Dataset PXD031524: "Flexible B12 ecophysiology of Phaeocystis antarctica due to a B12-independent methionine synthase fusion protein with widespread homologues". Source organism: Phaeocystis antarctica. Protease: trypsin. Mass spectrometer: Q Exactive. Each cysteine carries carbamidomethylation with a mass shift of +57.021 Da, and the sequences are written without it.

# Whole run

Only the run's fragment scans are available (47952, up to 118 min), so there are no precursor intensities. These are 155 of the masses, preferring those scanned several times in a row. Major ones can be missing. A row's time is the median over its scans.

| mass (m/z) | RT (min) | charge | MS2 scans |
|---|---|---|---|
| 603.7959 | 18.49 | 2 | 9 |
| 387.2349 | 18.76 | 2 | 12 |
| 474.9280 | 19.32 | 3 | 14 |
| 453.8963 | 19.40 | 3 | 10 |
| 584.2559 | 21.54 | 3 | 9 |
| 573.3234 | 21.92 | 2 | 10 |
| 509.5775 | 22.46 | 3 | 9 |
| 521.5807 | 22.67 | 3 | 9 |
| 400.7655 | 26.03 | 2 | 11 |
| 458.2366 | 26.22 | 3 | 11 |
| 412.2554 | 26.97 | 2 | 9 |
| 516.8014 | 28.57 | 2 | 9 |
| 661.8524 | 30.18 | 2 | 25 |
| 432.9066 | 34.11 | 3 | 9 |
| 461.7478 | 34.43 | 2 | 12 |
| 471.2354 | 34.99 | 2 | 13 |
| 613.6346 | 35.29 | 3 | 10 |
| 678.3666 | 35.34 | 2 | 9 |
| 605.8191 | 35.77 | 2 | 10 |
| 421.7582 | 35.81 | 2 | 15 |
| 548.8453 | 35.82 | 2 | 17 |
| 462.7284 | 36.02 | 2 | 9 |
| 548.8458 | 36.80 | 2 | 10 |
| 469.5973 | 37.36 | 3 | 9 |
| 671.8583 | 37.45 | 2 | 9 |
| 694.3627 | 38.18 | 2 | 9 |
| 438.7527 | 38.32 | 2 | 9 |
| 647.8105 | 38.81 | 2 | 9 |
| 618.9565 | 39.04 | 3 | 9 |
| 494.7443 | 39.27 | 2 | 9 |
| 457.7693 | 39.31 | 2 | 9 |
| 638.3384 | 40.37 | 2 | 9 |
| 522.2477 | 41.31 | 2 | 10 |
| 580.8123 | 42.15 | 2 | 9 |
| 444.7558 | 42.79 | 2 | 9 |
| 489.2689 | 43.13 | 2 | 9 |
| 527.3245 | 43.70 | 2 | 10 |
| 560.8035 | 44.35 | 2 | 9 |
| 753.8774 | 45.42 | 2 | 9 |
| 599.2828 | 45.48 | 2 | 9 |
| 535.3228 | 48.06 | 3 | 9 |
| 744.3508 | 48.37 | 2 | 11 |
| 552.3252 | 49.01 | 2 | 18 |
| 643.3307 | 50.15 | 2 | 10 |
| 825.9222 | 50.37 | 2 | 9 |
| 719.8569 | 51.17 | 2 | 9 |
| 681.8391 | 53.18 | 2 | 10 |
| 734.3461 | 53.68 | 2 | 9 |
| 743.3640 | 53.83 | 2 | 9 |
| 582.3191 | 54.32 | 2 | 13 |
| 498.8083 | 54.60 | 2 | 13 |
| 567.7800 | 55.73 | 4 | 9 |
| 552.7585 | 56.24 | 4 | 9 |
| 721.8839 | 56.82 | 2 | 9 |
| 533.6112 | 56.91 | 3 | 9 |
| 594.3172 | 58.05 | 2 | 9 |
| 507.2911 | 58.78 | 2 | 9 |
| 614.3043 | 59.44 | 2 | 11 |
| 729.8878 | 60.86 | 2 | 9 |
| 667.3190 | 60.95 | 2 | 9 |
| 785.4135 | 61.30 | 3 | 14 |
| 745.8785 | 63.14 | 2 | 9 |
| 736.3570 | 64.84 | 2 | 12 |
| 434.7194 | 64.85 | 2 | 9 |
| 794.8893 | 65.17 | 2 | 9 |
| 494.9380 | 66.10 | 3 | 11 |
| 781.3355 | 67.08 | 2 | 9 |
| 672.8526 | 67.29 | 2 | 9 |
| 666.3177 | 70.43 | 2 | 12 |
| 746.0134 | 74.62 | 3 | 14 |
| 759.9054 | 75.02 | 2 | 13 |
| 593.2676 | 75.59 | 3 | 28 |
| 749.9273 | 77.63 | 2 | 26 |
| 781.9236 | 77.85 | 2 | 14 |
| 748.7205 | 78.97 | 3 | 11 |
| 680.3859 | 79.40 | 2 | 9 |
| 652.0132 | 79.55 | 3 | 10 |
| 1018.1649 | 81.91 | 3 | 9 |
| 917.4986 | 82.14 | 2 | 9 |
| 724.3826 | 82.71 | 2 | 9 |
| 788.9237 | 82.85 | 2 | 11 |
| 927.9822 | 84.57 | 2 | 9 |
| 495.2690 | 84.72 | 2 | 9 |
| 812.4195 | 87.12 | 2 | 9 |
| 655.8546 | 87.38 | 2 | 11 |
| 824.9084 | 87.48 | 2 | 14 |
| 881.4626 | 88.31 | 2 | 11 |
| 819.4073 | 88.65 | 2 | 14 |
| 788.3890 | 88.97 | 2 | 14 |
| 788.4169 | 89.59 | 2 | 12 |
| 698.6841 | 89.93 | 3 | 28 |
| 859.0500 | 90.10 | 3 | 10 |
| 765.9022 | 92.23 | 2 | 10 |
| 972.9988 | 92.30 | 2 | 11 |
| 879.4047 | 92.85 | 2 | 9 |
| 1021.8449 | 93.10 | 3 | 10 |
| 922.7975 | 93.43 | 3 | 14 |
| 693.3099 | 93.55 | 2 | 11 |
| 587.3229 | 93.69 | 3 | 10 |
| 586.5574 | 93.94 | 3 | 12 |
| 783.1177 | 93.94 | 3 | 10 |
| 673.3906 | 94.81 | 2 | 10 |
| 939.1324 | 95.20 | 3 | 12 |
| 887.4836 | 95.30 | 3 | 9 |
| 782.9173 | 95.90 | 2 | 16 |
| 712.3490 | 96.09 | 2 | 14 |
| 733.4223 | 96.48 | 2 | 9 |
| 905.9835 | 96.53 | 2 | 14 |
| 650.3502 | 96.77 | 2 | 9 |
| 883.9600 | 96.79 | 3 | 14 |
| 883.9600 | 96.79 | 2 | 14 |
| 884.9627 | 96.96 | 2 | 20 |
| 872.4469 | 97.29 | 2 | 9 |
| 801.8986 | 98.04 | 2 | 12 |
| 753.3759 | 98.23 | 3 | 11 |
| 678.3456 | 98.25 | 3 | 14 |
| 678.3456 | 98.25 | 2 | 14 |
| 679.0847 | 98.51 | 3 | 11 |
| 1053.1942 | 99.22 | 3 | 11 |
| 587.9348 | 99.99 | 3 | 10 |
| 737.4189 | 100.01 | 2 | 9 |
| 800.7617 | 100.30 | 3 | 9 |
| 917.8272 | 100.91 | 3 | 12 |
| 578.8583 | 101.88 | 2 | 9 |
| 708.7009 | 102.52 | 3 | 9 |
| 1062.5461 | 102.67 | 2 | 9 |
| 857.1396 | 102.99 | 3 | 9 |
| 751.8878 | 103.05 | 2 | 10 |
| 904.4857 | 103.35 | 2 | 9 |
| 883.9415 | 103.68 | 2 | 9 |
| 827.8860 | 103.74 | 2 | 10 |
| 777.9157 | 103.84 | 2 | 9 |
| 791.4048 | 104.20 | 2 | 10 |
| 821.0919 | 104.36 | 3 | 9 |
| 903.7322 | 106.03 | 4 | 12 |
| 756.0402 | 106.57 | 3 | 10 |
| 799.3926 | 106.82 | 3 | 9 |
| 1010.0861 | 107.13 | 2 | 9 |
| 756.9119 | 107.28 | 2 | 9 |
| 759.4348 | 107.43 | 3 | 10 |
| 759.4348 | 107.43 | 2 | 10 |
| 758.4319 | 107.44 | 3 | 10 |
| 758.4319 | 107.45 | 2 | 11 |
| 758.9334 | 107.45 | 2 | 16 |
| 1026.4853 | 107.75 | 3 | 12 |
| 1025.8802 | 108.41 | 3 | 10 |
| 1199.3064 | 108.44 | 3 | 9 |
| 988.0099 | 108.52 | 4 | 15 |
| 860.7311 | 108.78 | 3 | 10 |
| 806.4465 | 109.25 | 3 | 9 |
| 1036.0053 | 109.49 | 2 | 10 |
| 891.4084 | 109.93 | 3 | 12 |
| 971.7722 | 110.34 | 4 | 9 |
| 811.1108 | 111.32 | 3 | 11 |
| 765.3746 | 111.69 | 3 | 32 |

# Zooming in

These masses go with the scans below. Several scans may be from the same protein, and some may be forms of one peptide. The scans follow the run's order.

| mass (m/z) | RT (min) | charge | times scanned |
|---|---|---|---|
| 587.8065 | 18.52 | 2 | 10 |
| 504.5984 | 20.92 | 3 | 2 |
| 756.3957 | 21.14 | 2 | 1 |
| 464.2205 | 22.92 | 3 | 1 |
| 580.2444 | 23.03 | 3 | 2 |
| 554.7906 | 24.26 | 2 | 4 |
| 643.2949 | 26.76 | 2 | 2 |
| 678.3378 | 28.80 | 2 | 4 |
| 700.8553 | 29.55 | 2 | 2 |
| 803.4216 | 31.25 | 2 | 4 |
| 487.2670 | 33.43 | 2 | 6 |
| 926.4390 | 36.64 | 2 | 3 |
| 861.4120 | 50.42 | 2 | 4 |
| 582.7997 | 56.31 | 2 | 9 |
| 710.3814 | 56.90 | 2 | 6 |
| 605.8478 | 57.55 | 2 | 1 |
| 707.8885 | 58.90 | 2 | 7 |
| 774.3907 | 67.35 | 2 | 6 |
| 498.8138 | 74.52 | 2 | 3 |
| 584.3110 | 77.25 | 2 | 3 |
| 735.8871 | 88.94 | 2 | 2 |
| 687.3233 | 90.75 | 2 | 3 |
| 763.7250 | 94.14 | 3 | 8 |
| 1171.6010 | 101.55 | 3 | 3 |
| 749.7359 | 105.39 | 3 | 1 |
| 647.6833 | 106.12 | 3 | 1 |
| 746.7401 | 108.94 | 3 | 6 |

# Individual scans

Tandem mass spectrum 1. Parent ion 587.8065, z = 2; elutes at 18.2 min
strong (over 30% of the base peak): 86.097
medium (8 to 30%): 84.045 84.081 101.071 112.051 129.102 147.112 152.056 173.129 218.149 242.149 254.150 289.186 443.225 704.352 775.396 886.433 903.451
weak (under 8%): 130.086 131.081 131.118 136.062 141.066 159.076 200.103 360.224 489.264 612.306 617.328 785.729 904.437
Fragment matches: 84.045: immonium E-18, 84.081: immonium K-17, 86.097: immonium L/I, 101.071: immonium Q, 129.102: y1-18, 130.086: y1-17, 131.081: a2, 141.066: b2-18, 147.112: y1, 159.076: b2, 200.103: internal QA, 218.149: y2, 242.149: internal IQ, 254.150: b3-18, 289.186: y3, 360.224: y4, 443.225: y9-18^2, 489.264: y5, 617.328: y6, 704.352: y7, 775.396: y8, 886.433: b9, 903.451: y9
Peptide candidates:
1. ASIQASQEAAAK 99%
From: Uncharacterized protein (PANT1444_LOCUS19809, A0A7S0I2T7)

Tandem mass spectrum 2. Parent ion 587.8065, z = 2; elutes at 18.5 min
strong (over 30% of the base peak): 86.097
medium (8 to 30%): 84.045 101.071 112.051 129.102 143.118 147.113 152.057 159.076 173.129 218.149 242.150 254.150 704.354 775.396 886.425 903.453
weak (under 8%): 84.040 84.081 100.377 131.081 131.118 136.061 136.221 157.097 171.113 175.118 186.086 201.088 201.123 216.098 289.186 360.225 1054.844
The same precursor as scan 1 and at about the same time. The peaks in common include that scan's b9, y1, y2, y3, y4, y7, y8 and y9.
Fragment matches: 84.045: immonium E-18, 84.081: immonium K-17, 86.097: immonium L/I, 101.071: immonium Q, 129.102: y1-18, 131.081: a2, 147.113: y1, 159.076: b2, 201.088: internal EA, 201.123: y2-17, 216.098: internal SQ, 218.149: y2, 242.150: internal IQ, 254.150: b3-18, 289.186: y3, 360.225: y4, 704.354: y7, 775.396: y8, 886.425: b9, 903.453: y9
Peptide candidates:
1. ASIQASQEAAAK 99%
From: Uncharacterized protein (PANT1444_LOCUS19809, A0A7S0I2T7)

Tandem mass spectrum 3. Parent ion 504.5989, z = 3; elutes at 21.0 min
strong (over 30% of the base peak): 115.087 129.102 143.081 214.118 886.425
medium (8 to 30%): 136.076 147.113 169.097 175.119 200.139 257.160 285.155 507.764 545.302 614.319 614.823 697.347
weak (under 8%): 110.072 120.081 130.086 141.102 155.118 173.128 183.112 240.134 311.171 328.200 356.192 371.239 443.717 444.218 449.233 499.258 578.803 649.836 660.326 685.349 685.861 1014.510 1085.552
Fragment matches: 115.087: a2, 143.081: b2, 175.119: y1, 200.139: internal AK, 214.118: b3, 257.160: a4, 285.155: b4, 328.200: a5, 356.192: b5, 443.717: y7^2, 444.218: y7^2 isotope, 507.764: y8^2, 545.302: y4, 578.803: y10^2, 614.319: y11^2, 614.823: y11^2 isotope, 649.836: y12^2, 660.326: y5, 685.349: y13^2, 886.425: y7, 1014.510: y8, 1085.552: y9
Peptide candidates:
1. AAAAAAAKPEDEQIR 99%
From: E1 ubiquitin-activating enzyme (PANT1444_LOCUS20518, A0A7S0I4P3)

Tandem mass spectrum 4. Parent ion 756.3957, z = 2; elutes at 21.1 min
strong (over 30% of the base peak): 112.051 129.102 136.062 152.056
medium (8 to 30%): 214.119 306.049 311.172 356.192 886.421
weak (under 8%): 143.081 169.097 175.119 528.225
The same neutral mass as scan 3, at another charge and at about the same time. The peaks in common include that scan's b2, b3, b5, y1 and y7.
Fragment matches: 143.081: b2, 175.119: y1, 214.119: b3, 356.192: b5, 886.421: y7
Peptide candidates:
1. AAAAAAAKPEDEQIR 90%
From: E1 ubiquitin-activating enzyme (PANT1444_LOCUS20518, A0A7S0I4P3)

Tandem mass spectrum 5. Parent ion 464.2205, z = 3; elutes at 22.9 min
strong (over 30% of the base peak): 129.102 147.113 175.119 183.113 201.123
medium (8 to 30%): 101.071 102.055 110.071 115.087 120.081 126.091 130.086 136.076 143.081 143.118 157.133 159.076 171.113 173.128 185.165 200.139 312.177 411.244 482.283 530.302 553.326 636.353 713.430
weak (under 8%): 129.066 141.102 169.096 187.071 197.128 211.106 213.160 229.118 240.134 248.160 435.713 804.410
Fragment matches: 102.055: a1, 110.071: immonium H, 175.119: y1, 201.123: a2, 211.106: b2-18, 229.118: b2, 312.177: y2, 411.244: y3, 482.283: y4, 553.326: y5, 636.353: y6-64
Peptide candidates:
1. EVIDSM(ox)M(ox)AAVHR 99%
From: EF-hand domain-containing protein (PANT1444_LOCUS8925, A0A7S0HJ99)

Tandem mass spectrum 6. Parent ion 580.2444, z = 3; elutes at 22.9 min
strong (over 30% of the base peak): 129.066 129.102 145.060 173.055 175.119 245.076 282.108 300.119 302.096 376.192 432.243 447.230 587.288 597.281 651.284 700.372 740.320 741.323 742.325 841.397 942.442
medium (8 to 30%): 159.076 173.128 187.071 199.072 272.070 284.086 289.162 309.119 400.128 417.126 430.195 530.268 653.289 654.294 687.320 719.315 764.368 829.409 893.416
Fragment matches: 145.060: a2, 173.055: b2, 175.119: y1, 284.086: b3-18, 289.162: y3, 302.096: b3, 376.192: y4, 417.126: b4, 430.195: internal EGDK, 447.230: y5, 530.268: y6-64, 587.288: y7-64, 597.281: y12^2, 651.284: y7, 653.289: y13-17^2, 687.320: y14-64^2, 700.372: y8-64, 719.315: y14^2, 764.368: y8, 829.409: y9-64, 893.416: y9
Peptide candidates:
1. DGEDEGDKELGM(ox)ASGGR 99%
From: EF-hand domain-containing protein (PANT1444_LOCUS8925, A0A7S0HJ99)

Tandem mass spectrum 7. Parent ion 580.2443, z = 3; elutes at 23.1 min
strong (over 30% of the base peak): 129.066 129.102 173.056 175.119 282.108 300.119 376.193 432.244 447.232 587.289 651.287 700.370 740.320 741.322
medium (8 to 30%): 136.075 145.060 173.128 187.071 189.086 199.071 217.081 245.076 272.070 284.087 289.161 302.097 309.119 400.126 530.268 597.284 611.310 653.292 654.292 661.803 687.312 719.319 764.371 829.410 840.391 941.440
The same precursor as scan 6 and at about the same time. The peaks in common include that scan's y1, y3, y4, y5, y7, y8, y12^2 and y14^2.
Fragment matches: 145.060: a2, 173.056: b2, 175.119: y1, 284.087: b3-18, 289.161: y3, 302.097: b3, 376.193: y4, 447.232: y5, 530.268: y6-64, 587.289: y7-64, 597.284: y12^2, 651.287: y7, 653.292: y13-17^2, 661.803: y13^2, 700.370: y8-64, 719.319: y14^2, 764.371: y8, 829.410: y9-64
Peptide candidates:
1. DGEDEGDKELGM(ox)ASGGR 99%
From: EF-hand domain-containing protein (PANT1444_LOCUS8925, A0A7S0HJ99)

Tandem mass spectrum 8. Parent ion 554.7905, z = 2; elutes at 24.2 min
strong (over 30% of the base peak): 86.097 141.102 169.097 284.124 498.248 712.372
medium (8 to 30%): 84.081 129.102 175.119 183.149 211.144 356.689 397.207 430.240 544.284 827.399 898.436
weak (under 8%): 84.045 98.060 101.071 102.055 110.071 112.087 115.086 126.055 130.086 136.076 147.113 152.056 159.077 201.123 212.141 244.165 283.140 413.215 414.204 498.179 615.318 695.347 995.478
Fragment matches: 86.097: immonium L/I, 112.087: immonium R-17, 141.102: internal PA-28, 159.077: internal AS, 169.097: internal PA, 175.119: y1, 183.149: a2, 211.144: b2, 283.140: internal PAN, 284.124: internal PAD, 356.689: y7^2, 397.207: b4, 413.215: y4-17, 414.204: y8^2, 430.240: y4, 498.248: y10^2, 544.284: y5, 615.318: y6, 695.347: y7-17, 712.372: y7, 827.399: y8, 898.436: y9
Peptide candidates:
1. IPADPANPASR 99%
From: Acetyl-CoA carboxylase (PANT1444_LOCUS14218, A0A7S0HNJ0)

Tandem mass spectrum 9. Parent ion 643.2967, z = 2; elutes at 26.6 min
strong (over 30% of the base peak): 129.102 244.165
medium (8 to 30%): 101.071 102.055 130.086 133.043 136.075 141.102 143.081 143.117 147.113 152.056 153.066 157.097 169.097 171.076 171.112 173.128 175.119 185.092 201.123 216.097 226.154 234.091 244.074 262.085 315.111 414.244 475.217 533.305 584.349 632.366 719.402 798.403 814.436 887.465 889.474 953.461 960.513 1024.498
Fragment matches: 133.043: a1, 175.119: y1, 234.091: a2, 244.074: b2-18, 262.085: b2, 315.111: b3-18, 533.305: y5, 632.366: y6, 719.402: y7, 889.474: y9-64, 953.461: y9, 960.513: y10-64, 1024.498: y10
Peptide candidates:
1. CTASM(ox)SVSLASR 99%
From: Uncharacterized protein (PANT1444_LOCUS10501, A0A7S0ELY3)

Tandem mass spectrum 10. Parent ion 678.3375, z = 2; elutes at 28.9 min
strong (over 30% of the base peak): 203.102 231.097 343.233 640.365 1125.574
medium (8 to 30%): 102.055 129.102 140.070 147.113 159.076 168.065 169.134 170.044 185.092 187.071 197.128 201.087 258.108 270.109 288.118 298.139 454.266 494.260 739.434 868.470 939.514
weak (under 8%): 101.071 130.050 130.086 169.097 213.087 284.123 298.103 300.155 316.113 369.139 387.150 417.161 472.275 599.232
Fragment matches: 101.071: immonium Q, 102.055: a1, 201.087: b2, 270.109: b3-18, 288.118: b3, 640.365: y5
Peptide candidates:
1. EASAAASQAEHKR 45%
2. TKM(ox)GDWVFEVK 10%
3. none of these 45%
The evidence is split between these peptides.
From: G domain-containing protein (PANT1444_LOCUS21960, A0A7S0I6D2), if the peptide is right

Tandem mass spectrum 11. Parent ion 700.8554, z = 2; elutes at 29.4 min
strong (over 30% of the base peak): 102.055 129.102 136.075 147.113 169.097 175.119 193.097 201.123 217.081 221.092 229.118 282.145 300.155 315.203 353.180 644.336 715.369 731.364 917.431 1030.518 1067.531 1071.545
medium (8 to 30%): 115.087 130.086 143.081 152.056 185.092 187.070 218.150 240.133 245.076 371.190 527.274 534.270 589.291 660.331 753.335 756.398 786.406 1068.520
Fragment matches: 102.055: a1, 115.087: internal AA-28, 129.102: y1-18, 130.086: y1-17, 143.081: internal AA, 147.113: y1, 187.070: internal GE, 201.123: a2, 218.150: y2, 229.118: b2, 282.145: b3-18, 300.155: b3, 353.180: b4-18, 371.190: b4, 589.291: y5, 660.331: y6, 731.364: y7, 917.431: y9, 1030.518: y10
Peptide candidates:
1. EVAALGEAANEQAK 99%
From: SHSP domain-containing protein (PANT1444_LOCUS12470, A0A7S0ES48)

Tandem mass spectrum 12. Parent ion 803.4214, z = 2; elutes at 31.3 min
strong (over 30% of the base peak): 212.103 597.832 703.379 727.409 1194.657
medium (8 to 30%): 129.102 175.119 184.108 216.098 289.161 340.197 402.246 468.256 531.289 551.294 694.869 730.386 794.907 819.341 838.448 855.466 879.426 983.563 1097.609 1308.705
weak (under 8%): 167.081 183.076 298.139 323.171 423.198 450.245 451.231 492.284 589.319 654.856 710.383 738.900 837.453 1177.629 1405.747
Fragment matches: 175.119: y1, 183.076: b2-18, 184.108: internal PN-28, 212.103: internal PN, 289.161: y2, 298.139: b3, 340.197: internal PNK, 402.246: y3, 423.198: internal PNPN, 468.256: internal PNKQ, 492.284: y8^2, 531.289: y4, 551.294: internal PNPNK, 589.319: y10-17^2, 597.832: y10^2, 654.856: y11^2, 694.869: y12-17^2, 703.379: y12^2, 710.383: y6-17, 727.409: y6, 730.386: y13-17^2, 738.900: y13^2, 794.907: precursor-17^2, 837.453: y7-18, 838.448: y7-17, 855.466: y7, 879.426: b8, 983.563: y8, 1097.609: y9, 1177.629: y10-17, 1194.657: y10, 1308.705: y11, 1405.747: y12
Peptide candidates:
1. (ac)-SAPNPNKQPVELNR 99%
From: Photosystem II reaction center protein L (psbL, G9FIA9)

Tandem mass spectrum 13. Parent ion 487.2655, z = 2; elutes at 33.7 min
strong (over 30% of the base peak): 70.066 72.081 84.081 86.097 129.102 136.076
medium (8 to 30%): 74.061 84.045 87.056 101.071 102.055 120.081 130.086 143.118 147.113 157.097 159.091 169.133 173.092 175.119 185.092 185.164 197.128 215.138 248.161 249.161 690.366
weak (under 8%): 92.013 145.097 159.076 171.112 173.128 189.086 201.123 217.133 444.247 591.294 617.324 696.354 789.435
Fragment matches: 70.066: immonium P, 72.081: immonium V, 74.061: immonium T, 84.081: immonium K-17, 86.097: immonium L/I, 129.102: y1-18, 130.086: y1-17, 147.113: y1, 157.097: a2, 169.133: internal PV-28, 185.092: b2, 197.128: internal PV, 215.138: internal LT, 248.161: y2, 591.294: y5, 690.366: y6, 789.435: y7
Peptide candidates:
1. SPVVDDLTK 99%
From: Acetyl-CoA carboxylase (PANT1444_LOCUS14218, A0A7S0HNJ0)

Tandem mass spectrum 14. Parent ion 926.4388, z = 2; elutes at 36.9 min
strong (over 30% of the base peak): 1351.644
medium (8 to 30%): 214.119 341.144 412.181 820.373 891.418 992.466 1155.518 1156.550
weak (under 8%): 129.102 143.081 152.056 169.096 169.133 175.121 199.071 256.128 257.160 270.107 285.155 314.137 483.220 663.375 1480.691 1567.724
Fragment matches: 143.081: b2, 175.121: y1, 214.119: b3, 257.160: a4, 285.155: b4, 483.220: b6-18, 820.373: y8, 891.418: y9, 992.466: y10, 1155.518: y11, 1351.644: y13, 1480.691: y14, 1567.724: y15
Peptide candidates:
1. AAAASEPVYTASSAEEAAR 99%
From: SHSP domain-containing protein (PANT1444_LOCUS12470, A0A7S0ES48)

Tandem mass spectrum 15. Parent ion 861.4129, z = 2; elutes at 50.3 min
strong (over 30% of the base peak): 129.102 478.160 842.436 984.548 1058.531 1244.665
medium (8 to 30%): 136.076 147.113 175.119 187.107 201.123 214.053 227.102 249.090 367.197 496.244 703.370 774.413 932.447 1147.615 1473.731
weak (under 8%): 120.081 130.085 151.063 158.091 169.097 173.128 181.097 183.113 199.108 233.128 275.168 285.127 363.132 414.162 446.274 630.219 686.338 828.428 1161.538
Fragment matches: 136.076: immonium Y, 158.091: y1-17, 175.119: y1, 249.090: b2, 363.132: b3, 414.162: b4-64, 446.274: y4, 478.160: b4, 686.338: y7-17, 703.370: y7, 774.413: y8, 984.548: y10, 1147.615: y11, 1244.665: y12, 1473.731: y14
Peptide candidates:
1. TM(ox)NDPYPLAGAEVATR 99%
From: Uncharacterized protein (PANT1444_LOCUS10575, A0A7S0HII1)

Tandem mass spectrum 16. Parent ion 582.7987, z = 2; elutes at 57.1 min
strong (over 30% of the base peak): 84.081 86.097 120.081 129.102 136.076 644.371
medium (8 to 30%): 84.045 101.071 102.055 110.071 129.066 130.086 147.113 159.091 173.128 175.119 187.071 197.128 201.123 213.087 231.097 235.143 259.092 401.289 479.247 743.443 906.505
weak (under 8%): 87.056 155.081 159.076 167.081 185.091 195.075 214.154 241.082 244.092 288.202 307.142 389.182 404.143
Fragment matches: -
Peptide candidates: no confident match

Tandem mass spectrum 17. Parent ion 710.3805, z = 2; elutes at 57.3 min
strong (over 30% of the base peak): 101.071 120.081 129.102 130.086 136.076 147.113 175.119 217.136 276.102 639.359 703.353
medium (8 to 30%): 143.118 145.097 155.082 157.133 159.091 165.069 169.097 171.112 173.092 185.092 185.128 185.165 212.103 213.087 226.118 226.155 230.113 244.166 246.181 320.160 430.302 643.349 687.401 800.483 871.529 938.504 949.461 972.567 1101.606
Fragment matches: 101.071: immonium Q, 129.102: y1-18, 130.086: y1-17, 145.097: a2, 147.113: y1, 155.082: b2-18, 173.092: b2, 246.181: y2, 430.302: y4, 687.401: y7, 800.483: y8, 871.529: y9, 972.567: y10
Peptide candidates:
1. TAM(ox)QTAIDAAAIVK 99%
From: VWFA domain-containing protein (PANT1444_LOCUS3041, A0A7S0HER0)

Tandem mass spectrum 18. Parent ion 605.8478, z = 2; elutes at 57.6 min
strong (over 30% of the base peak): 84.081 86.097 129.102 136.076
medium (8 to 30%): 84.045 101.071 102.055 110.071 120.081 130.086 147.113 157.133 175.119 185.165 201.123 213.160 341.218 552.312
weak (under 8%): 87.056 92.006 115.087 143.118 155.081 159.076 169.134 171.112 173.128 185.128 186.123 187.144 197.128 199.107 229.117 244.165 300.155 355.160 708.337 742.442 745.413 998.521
Fragment matches: 84.081: immonium K-17, 86.097: immonium L/I, 87.056: immonium N, 129.102: y1-18, 130.086: y1-17, 147.113: y1, 185.165: a2, 213.160: b2, 244.165: y2, 341.218: y3, 552.312: y5
Peptide candidates:
1. LVSLM(ox)VPNPPK 99%
From: Acetyl-CoA carboxylase (PANT1444_LOCUS14218, A0A7S0HNJ0)

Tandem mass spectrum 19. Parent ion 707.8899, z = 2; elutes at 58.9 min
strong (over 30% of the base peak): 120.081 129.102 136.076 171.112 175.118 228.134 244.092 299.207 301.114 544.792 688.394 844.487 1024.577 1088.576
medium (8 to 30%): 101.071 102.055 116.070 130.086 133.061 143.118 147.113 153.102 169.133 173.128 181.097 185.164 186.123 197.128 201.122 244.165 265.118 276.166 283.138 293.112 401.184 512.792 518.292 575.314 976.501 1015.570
Fragment matches: 102.055: immonium E, 143.118: a2, 153.102: b2-18, 171.112: b2, 175.118: y1, 228.134: b3, 276.166: y2, 401.184: internal GVPM(ox), 512.792: y10-64^2, 544.792: y10^2, 575.314: y5, 688.394: y6, 844.487: y8, 1024.577: y10-64, 1088.576: y10
Peptide candidates:
1. LGGVPM(ox)GVIAVETR 99%
From: Acetyl-CoA carboxylase (PANT1444_LOCUS14218, A0A7S0HNJ0)

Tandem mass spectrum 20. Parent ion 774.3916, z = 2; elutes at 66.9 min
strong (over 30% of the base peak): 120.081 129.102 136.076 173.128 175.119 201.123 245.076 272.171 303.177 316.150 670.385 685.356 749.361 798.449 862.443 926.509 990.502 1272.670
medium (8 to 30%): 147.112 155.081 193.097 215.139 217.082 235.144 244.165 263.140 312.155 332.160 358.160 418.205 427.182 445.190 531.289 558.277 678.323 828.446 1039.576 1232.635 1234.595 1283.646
Fragment matches: 173.128: a2, 175.119: y1, 201.123: b2, 217.082: internal DE-28, 245.076: internal DE, 303.177: y2, 316.150: b3, 332.160: internal LAM(ox), 358.160: internal LDE, 418.205: y3, 427.182: b4-18, 445.190: b4, 531.289: y4, 558.277: b5, 678.323: y5, 685.356: y6-64, 749.361: y6, 798.449: y7-64, 862.443: y7, 926.509: y8-64, 990.502: y8, 1232.635: y10
Peptide candidates:
1. SLDELQLAM(ox)LDQR 99%
From: Acetyl-CoA carboxylase (PANT1444_LOCUS14218, A0A7S0HNJ0)

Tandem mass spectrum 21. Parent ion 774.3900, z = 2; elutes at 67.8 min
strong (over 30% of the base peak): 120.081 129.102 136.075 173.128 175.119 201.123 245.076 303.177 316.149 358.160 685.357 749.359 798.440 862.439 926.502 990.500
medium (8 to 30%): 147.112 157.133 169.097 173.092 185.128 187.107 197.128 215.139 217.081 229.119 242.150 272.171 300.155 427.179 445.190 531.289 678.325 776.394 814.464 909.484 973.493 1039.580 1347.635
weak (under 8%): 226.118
Same precursor as scan 20. Shared peaks include scan 20's b4, y1, y2, y4, y5, y6, y7 and y8.
Fragment matches: 157.133: internal LA-28, 173.128: a2, 175.119: y1, 185.128: internal LA, 201.123: b2, 217.081: internal DE-28, 229.119: internal LD, 242.150: internal LQ, 245.076: internal DE, 303.177: y2, 316.149: b3, 358.160: internal LDE, 427.179: b4-18, 445.190: b4, 531.289: y4, 678.325: y5, 685.357: y6-64, 749.359: y6, 798.440: y7-64, 862.439: y7, 926.502: y8-64, 990.500: y8, 1039.580: y9-64
Peptide candidates:
1. SLDELQLAM(ox)LDQR 99%
From: Acetyl-CoA carboxylase (PANT1444_LOCUS14218, A0A7S0HNJ0)

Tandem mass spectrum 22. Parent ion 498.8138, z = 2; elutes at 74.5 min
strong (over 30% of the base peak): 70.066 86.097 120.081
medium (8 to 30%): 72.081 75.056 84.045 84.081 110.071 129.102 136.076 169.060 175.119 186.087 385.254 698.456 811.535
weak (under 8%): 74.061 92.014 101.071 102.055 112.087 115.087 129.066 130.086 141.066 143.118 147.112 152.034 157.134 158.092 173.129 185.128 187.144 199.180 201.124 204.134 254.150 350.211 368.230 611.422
Fragment matches: 70.066: immonium P, 84.045: immonium Q-17, 86.097: immonium L/I, 101.071: immonium Q, 112.087: immonium R-17, 158.092: a2, 169.060: b2-17, 173.129: internal LS-28, 175.119: y1, 186.087: b2, 201.124: internal LS, 368.230: y3-17, 385.254: y3, 611.422: y5, 698.456: y6, 811.535: y7
Peptide candidates:
1. GQLSLLPLR 99%
From: Acetyl-CoA carboxylase (PANT1444_LOCUS14218, A0A7S0HNJ0)

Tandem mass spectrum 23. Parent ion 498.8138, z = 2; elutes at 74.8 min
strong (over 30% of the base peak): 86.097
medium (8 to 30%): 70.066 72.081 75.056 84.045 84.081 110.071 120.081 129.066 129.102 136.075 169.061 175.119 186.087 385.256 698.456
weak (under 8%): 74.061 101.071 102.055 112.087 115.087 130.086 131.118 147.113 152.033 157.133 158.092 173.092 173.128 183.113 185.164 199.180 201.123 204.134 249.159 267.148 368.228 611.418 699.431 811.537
Same precursor as scan 22 and at about the same time. The peaks in common include that scan's b2, y1, y3, y5, y6 and y7.
Fragment matches: 70.066: immonium P, 84.045: immonium Q-17, 86.097: immonium L/I, 101.071: immonium Q, 112.087: immonium R-17, 158.092: a2, 169.061: b2-17, 173.128: internal LS-28, 175.119: y1, 183.113: internal LS-18, 186.087: b2, 201.123: internal LS, 368.228: y3-17, 385.256: y3, 611.418: y5, 698.456: y6, 811.537: y7
Peptide candidates:
1. GQLSLLPLR 99%
From: Acetyl-CoA carboxylase (PANT1444_LOCUS14218, A0A7S0HNJ0)

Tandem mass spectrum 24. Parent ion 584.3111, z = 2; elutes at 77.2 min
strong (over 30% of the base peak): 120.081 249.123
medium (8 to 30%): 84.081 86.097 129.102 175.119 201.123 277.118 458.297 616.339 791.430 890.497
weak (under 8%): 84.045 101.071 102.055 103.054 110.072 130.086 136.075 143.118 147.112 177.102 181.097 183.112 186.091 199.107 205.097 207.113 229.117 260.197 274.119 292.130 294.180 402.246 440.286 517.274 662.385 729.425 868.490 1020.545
Fragment matches: 86.097: immonium L/I, 120.081: immonium F, 175.119: y1, 177.102: a2, 205.097: b2, 274.119: b3-18, 292.130: b3, 402.246: y3, 517.274: y4, 616.339: y5, 729.425: y6, 1020.545: y9
Peptide candidates:
1. FGSFIVDNLR 99%
From: Acetyl-CoA carboxylase (PANT1444_LOCUS14218, A0A7S0HNJ0)

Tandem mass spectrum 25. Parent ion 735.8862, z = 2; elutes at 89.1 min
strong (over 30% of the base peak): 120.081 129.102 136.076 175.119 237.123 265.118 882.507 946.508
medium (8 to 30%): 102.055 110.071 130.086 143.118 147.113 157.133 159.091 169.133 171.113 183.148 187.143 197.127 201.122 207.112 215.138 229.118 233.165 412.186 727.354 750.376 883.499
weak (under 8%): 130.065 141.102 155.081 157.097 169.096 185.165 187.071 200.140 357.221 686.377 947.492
Fragment matches: 120.081: immonium F, 136.076: immonium Y, 169.133: internal PV-28, 175.119: y1, 187.143: internal TL-28, 197.127: internal PV, 201.122: internal VT, 215.138: internal TL, 229.118: internal LD, 237.123: a2, 265.118: b2, 412.186: b3, 750.376: y6, 882.507: y8-64, 946.508: y8
Peptide candidates:
1. TYFLPVTLDM(ox)VR 90%
From: Carbamoyl phosphate synthase ATP-binding domain-containing protein (PANT1444_LOCUS1868, A0A7S0DZ91)

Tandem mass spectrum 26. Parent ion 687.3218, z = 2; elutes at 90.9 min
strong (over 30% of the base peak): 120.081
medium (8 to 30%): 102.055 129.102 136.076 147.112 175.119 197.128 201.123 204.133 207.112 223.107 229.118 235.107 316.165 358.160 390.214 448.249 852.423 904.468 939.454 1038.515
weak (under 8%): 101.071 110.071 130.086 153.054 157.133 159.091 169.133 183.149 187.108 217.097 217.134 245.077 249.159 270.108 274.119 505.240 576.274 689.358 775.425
Fragment matches: 102.055: immonium E, 120.081: immonium F, 129.102: y1-18, 130.086: y1-17, 136.076: immonium Y, 147.112: y1, 159.091: immonium W, 187.108: y2-17, 204.133: y2, 207.112: internal SF-28, 217.097: internal SF-18, 235.107: internal SF, 274.119: b3-18, 390.214: y3, 505.240: y4, 576.274: y5, 689.358: y6, 852.423: y7
Peptide candidates:
1. GSFTEYLADWGK 99%
From: Acetyl-CoA carboxylase (PANT1444_LOCUS14218, A0A7S0HNJ0)

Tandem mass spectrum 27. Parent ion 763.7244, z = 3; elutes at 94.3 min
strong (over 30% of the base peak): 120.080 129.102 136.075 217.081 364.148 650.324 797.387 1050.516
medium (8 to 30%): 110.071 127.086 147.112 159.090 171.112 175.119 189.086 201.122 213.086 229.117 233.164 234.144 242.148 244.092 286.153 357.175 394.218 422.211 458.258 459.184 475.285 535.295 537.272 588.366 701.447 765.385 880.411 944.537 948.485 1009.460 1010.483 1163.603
Fragment matches: -
Peptide candidates: no reliable match

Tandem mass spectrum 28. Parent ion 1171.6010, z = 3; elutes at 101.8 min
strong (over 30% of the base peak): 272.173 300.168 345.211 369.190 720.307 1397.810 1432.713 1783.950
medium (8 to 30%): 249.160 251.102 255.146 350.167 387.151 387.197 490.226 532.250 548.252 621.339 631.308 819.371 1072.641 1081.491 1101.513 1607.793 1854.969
Fragment matches: 251.102: internal SY, 272.173: a2, 300.168: b2, 345.211: y3, 350.167: internal SYV, 369.190: b3-18, 387.151: internal PSSD, 387.197: b3, 490.226: internal PYSAA, 532.250: b4-18, 1072.641: y9, 1397.810: y12, 1432.713: y27^2, 1783.950: y16, 1854.969: y17
Peptide candidates:
1. WLSYVPYSAASQASFAPSSDPVERPITFLPTK 90%
From: Acetyl-CoA carboxylase (PANT1444_LOCUS14218, A0A7S0HNJ0)

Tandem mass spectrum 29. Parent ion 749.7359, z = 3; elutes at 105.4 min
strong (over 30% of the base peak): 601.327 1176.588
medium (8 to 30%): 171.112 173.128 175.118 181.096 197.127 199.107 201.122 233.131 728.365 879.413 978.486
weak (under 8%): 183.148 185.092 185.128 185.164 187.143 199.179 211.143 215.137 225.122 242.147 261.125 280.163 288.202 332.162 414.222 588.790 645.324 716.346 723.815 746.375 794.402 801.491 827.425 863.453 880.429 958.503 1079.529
Fragment matches: 171.112: internal PT-28, 173.128: internal VT-28, 175.118: y1, 181.096: internal PT-18, 183.148: internal LP-28, 185.092: internal PS, 197.127: b2-64, 199.107: internal PT, 201.122: internal VT, 211.143: internal LP, 233.131: a2, 261.125: b2, 288.202: y2, 588.790: y10^2, 601.327: y5, 645.324: b6, 716.346: y6, 728.365: b7-18, 746.375: b7, 827.425: b8-18, 879.413: y7, 978.486: y8, 1079.529: y9, 1176.588: y10
Peptide candidates:
1. M(ox)ILDGVTVLLPTVYDPSELR 99%
From: Acetyl-CoA carboxylase (PANT1444_LOCUS14218, A0A7S0HNJ0)

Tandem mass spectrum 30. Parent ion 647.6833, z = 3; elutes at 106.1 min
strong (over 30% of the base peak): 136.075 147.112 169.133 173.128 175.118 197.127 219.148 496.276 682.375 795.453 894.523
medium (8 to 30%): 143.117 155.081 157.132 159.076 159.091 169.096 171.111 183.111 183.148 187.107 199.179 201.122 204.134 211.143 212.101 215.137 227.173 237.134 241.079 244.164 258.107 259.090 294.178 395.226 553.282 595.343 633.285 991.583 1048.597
Fragment matches: 147.112: y1, 219.148: a2, 294.178: y2, 395.226: y3, 496.276: y4, 595.343: y5, 633.285: b5, 682.375: y6, 795.453: y7, 894.523: y8, 991.583: y9, 1048.597: y10
Peptide candidates:
1. VFQEEIFGPVISVTTFK 60%
2. VFQEEIFGPVLSVTTFK 35%
These differ only by I and L, which have the same mass.

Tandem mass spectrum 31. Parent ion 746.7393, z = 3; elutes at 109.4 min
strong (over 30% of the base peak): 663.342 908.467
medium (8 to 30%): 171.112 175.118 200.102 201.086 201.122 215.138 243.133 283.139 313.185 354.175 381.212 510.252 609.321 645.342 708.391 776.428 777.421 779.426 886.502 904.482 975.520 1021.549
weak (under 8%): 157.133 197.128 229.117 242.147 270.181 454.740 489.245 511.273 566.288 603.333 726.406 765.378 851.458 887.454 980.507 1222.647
Fragment matches: 171.112: internal VA, 200.102: internal AQ, 201.086: internal AE, 201.122: internal SL, 215.138: a2, 229.117: internal LD, 242.147: internal QL, 243.133: b2, 270.181: internal VVA, 283.139: internal PGQ, 313.185: internal LAQ, 354.175: internal PGQA, 381.212: y3, 510.252: internal PPSLD, 566.288: y5, 609.321: y11^2, 663.342: y6, 776.428: y7, 887.454: y8-17, 904.482: y8, 975.520: y9, 1021.549: b10
Peptide candidates:
1. ELPPSLDVVAELAQLPGQAYK 90%
From: Acetyl-CoA carboxylase (PANT1444_LOCUS14218, A0A7S0HNJ0)

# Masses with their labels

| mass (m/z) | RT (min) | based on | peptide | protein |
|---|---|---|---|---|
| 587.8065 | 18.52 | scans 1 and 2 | ASIQASQEAAAK | Uncharacterized protein (A0A7S0I2T7) |
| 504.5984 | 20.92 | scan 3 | AAAAAAAKPEDEQIR | E1 ubiquitin-activating enzyme (A0A7S0I4P3) |
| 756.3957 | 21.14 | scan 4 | AAAAAAAKPEDEQIR | E1 ubiquitin-activating enzyme (A0A7S0I4P3) |
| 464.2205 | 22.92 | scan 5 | EVIDSM(ox)M(ox)AAVHR | EF-hand domain-containing protein (A0A7S0HJ99) |
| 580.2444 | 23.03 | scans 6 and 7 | DGEDEGDKELGM(ox)ASGGR | EF-hand domain-containing protein (A0A7S0HJ99) |
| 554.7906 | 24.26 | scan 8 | IPADPANPASR | Acetyl-CoA carboxylase (A0A7S0HNJ0) |
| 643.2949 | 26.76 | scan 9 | CTASM(ox)SVSLASR | Uncharacterized protein (A0A7S0ELY3) |
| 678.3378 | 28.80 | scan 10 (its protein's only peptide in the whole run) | EASAAASQAEHKR (only a guess) | G domain-containing protein (A0A7S0I6D2), if the peptide is right (rests on one peptide) |
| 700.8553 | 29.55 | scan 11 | EVAALGEAANEQAK | SHSP domain-containing protein (A0A7S0ES48) |
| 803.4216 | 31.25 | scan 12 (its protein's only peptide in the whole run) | (ac)-SAPNPNKQPVELNR | psbL (rests on one peptide) |
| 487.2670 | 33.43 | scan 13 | SPVVDDLTK | Acetyl-CoA carboxylase (A0A7S0HNJ0) |
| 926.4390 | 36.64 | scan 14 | AAAASEPVYTASSAEEAAR | SHSP domain-containing protein (A0A7S0ES48) |
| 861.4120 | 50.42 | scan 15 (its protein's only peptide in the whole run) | TM(ox)NDPYPLAGAEVATR | Uncharacterized protein (A0A7S0HII1) (rests on one peptide) |
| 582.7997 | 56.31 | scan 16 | not assigned | - |
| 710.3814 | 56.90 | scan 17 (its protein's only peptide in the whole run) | TAM(ox)QTAIDAAAIVK | VWFA domain-containing protein (A0A7S0HER0) (rests on one peptide) |
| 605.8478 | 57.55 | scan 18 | LVSLM(ox)VPNPPK | Acetyl-CoA carboxylase (A0A7S0HNJ0) |
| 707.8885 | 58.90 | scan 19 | LGGVPM(ox)GVIAVETR | Acetyl-CoA carboxylase (A0A7S0HNJ0) |
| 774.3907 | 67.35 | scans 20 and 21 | SLDELQLAM(ox)LDQR | Acetyl-CoA carboxylase (A0A7S0HNJ0) |
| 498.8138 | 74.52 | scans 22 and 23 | GQLSLLPLR | Acetyl-CoA carboxylase (A0A7S0HNJ0) |
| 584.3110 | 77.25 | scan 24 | FGSFIVDNLR | Acetyl-CoA carboxylase (A0A7S0HNJ0) |
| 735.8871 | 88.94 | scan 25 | TYFLPVTLDM(ox)VR | Carbamoyl phosphate synthase ATP-binding domain-containing protein (A0A7S0DZ91) |
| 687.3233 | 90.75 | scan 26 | GSFTEYLADWGK | Acetyl-CoA carboxylase (A0A7S0HNJ0) |
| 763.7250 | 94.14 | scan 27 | not assigned | - |
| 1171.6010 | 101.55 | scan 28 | WLSYVPYSAASQASFAPSSDPVERPITFLPTK | Acetyl-CoA carboxylase (A0A7S0HNJ0) |
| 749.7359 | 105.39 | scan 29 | M(ox)ILDGVTVLLPTVYDPSELR | Acetyl-CoA carboxylase (A0A7S0HNJ0) |
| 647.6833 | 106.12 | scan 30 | VFQEEIFGPVISVTTFK (I or L uncertain) | - |
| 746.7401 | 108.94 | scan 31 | ELPPSLDVVAELAQLPGQAYK | Acetyl-CoA carboxylase (A0A7S0HNJ0) |

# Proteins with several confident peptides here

- Scans 5, 6 and 7: 2 peptides of EF-hand domain-containing protein (PANT1444_LOCUS8925, A0A7S0HJ99). These scans cover residues 86-97 and 201-217 of its 309 residues.
- Scans 8, 13, 18, 19, 20, 21, 22, 23, 24, 26, 28, 29 and 31: 11 peptides of Acetyl-CoA carboxylase (PANT1444_LOCUS14218, A0A7S0HNJ0). These scans cover residues 77-85, 651-659, 730-749, 1053-1073, 1255-1265, 1356-1368, 1800-1831, 1860-1871, 1880-1893, 1899-1909 and 1965-1974 of its 2212 residues.
- Scans 11 and 14: 2 peptides of SHSP domain-containing protein (PANT1444_LOCUS12470, A0A7S0ES48). These scans cover residues 333-346 and 384-402 of its 530 residues.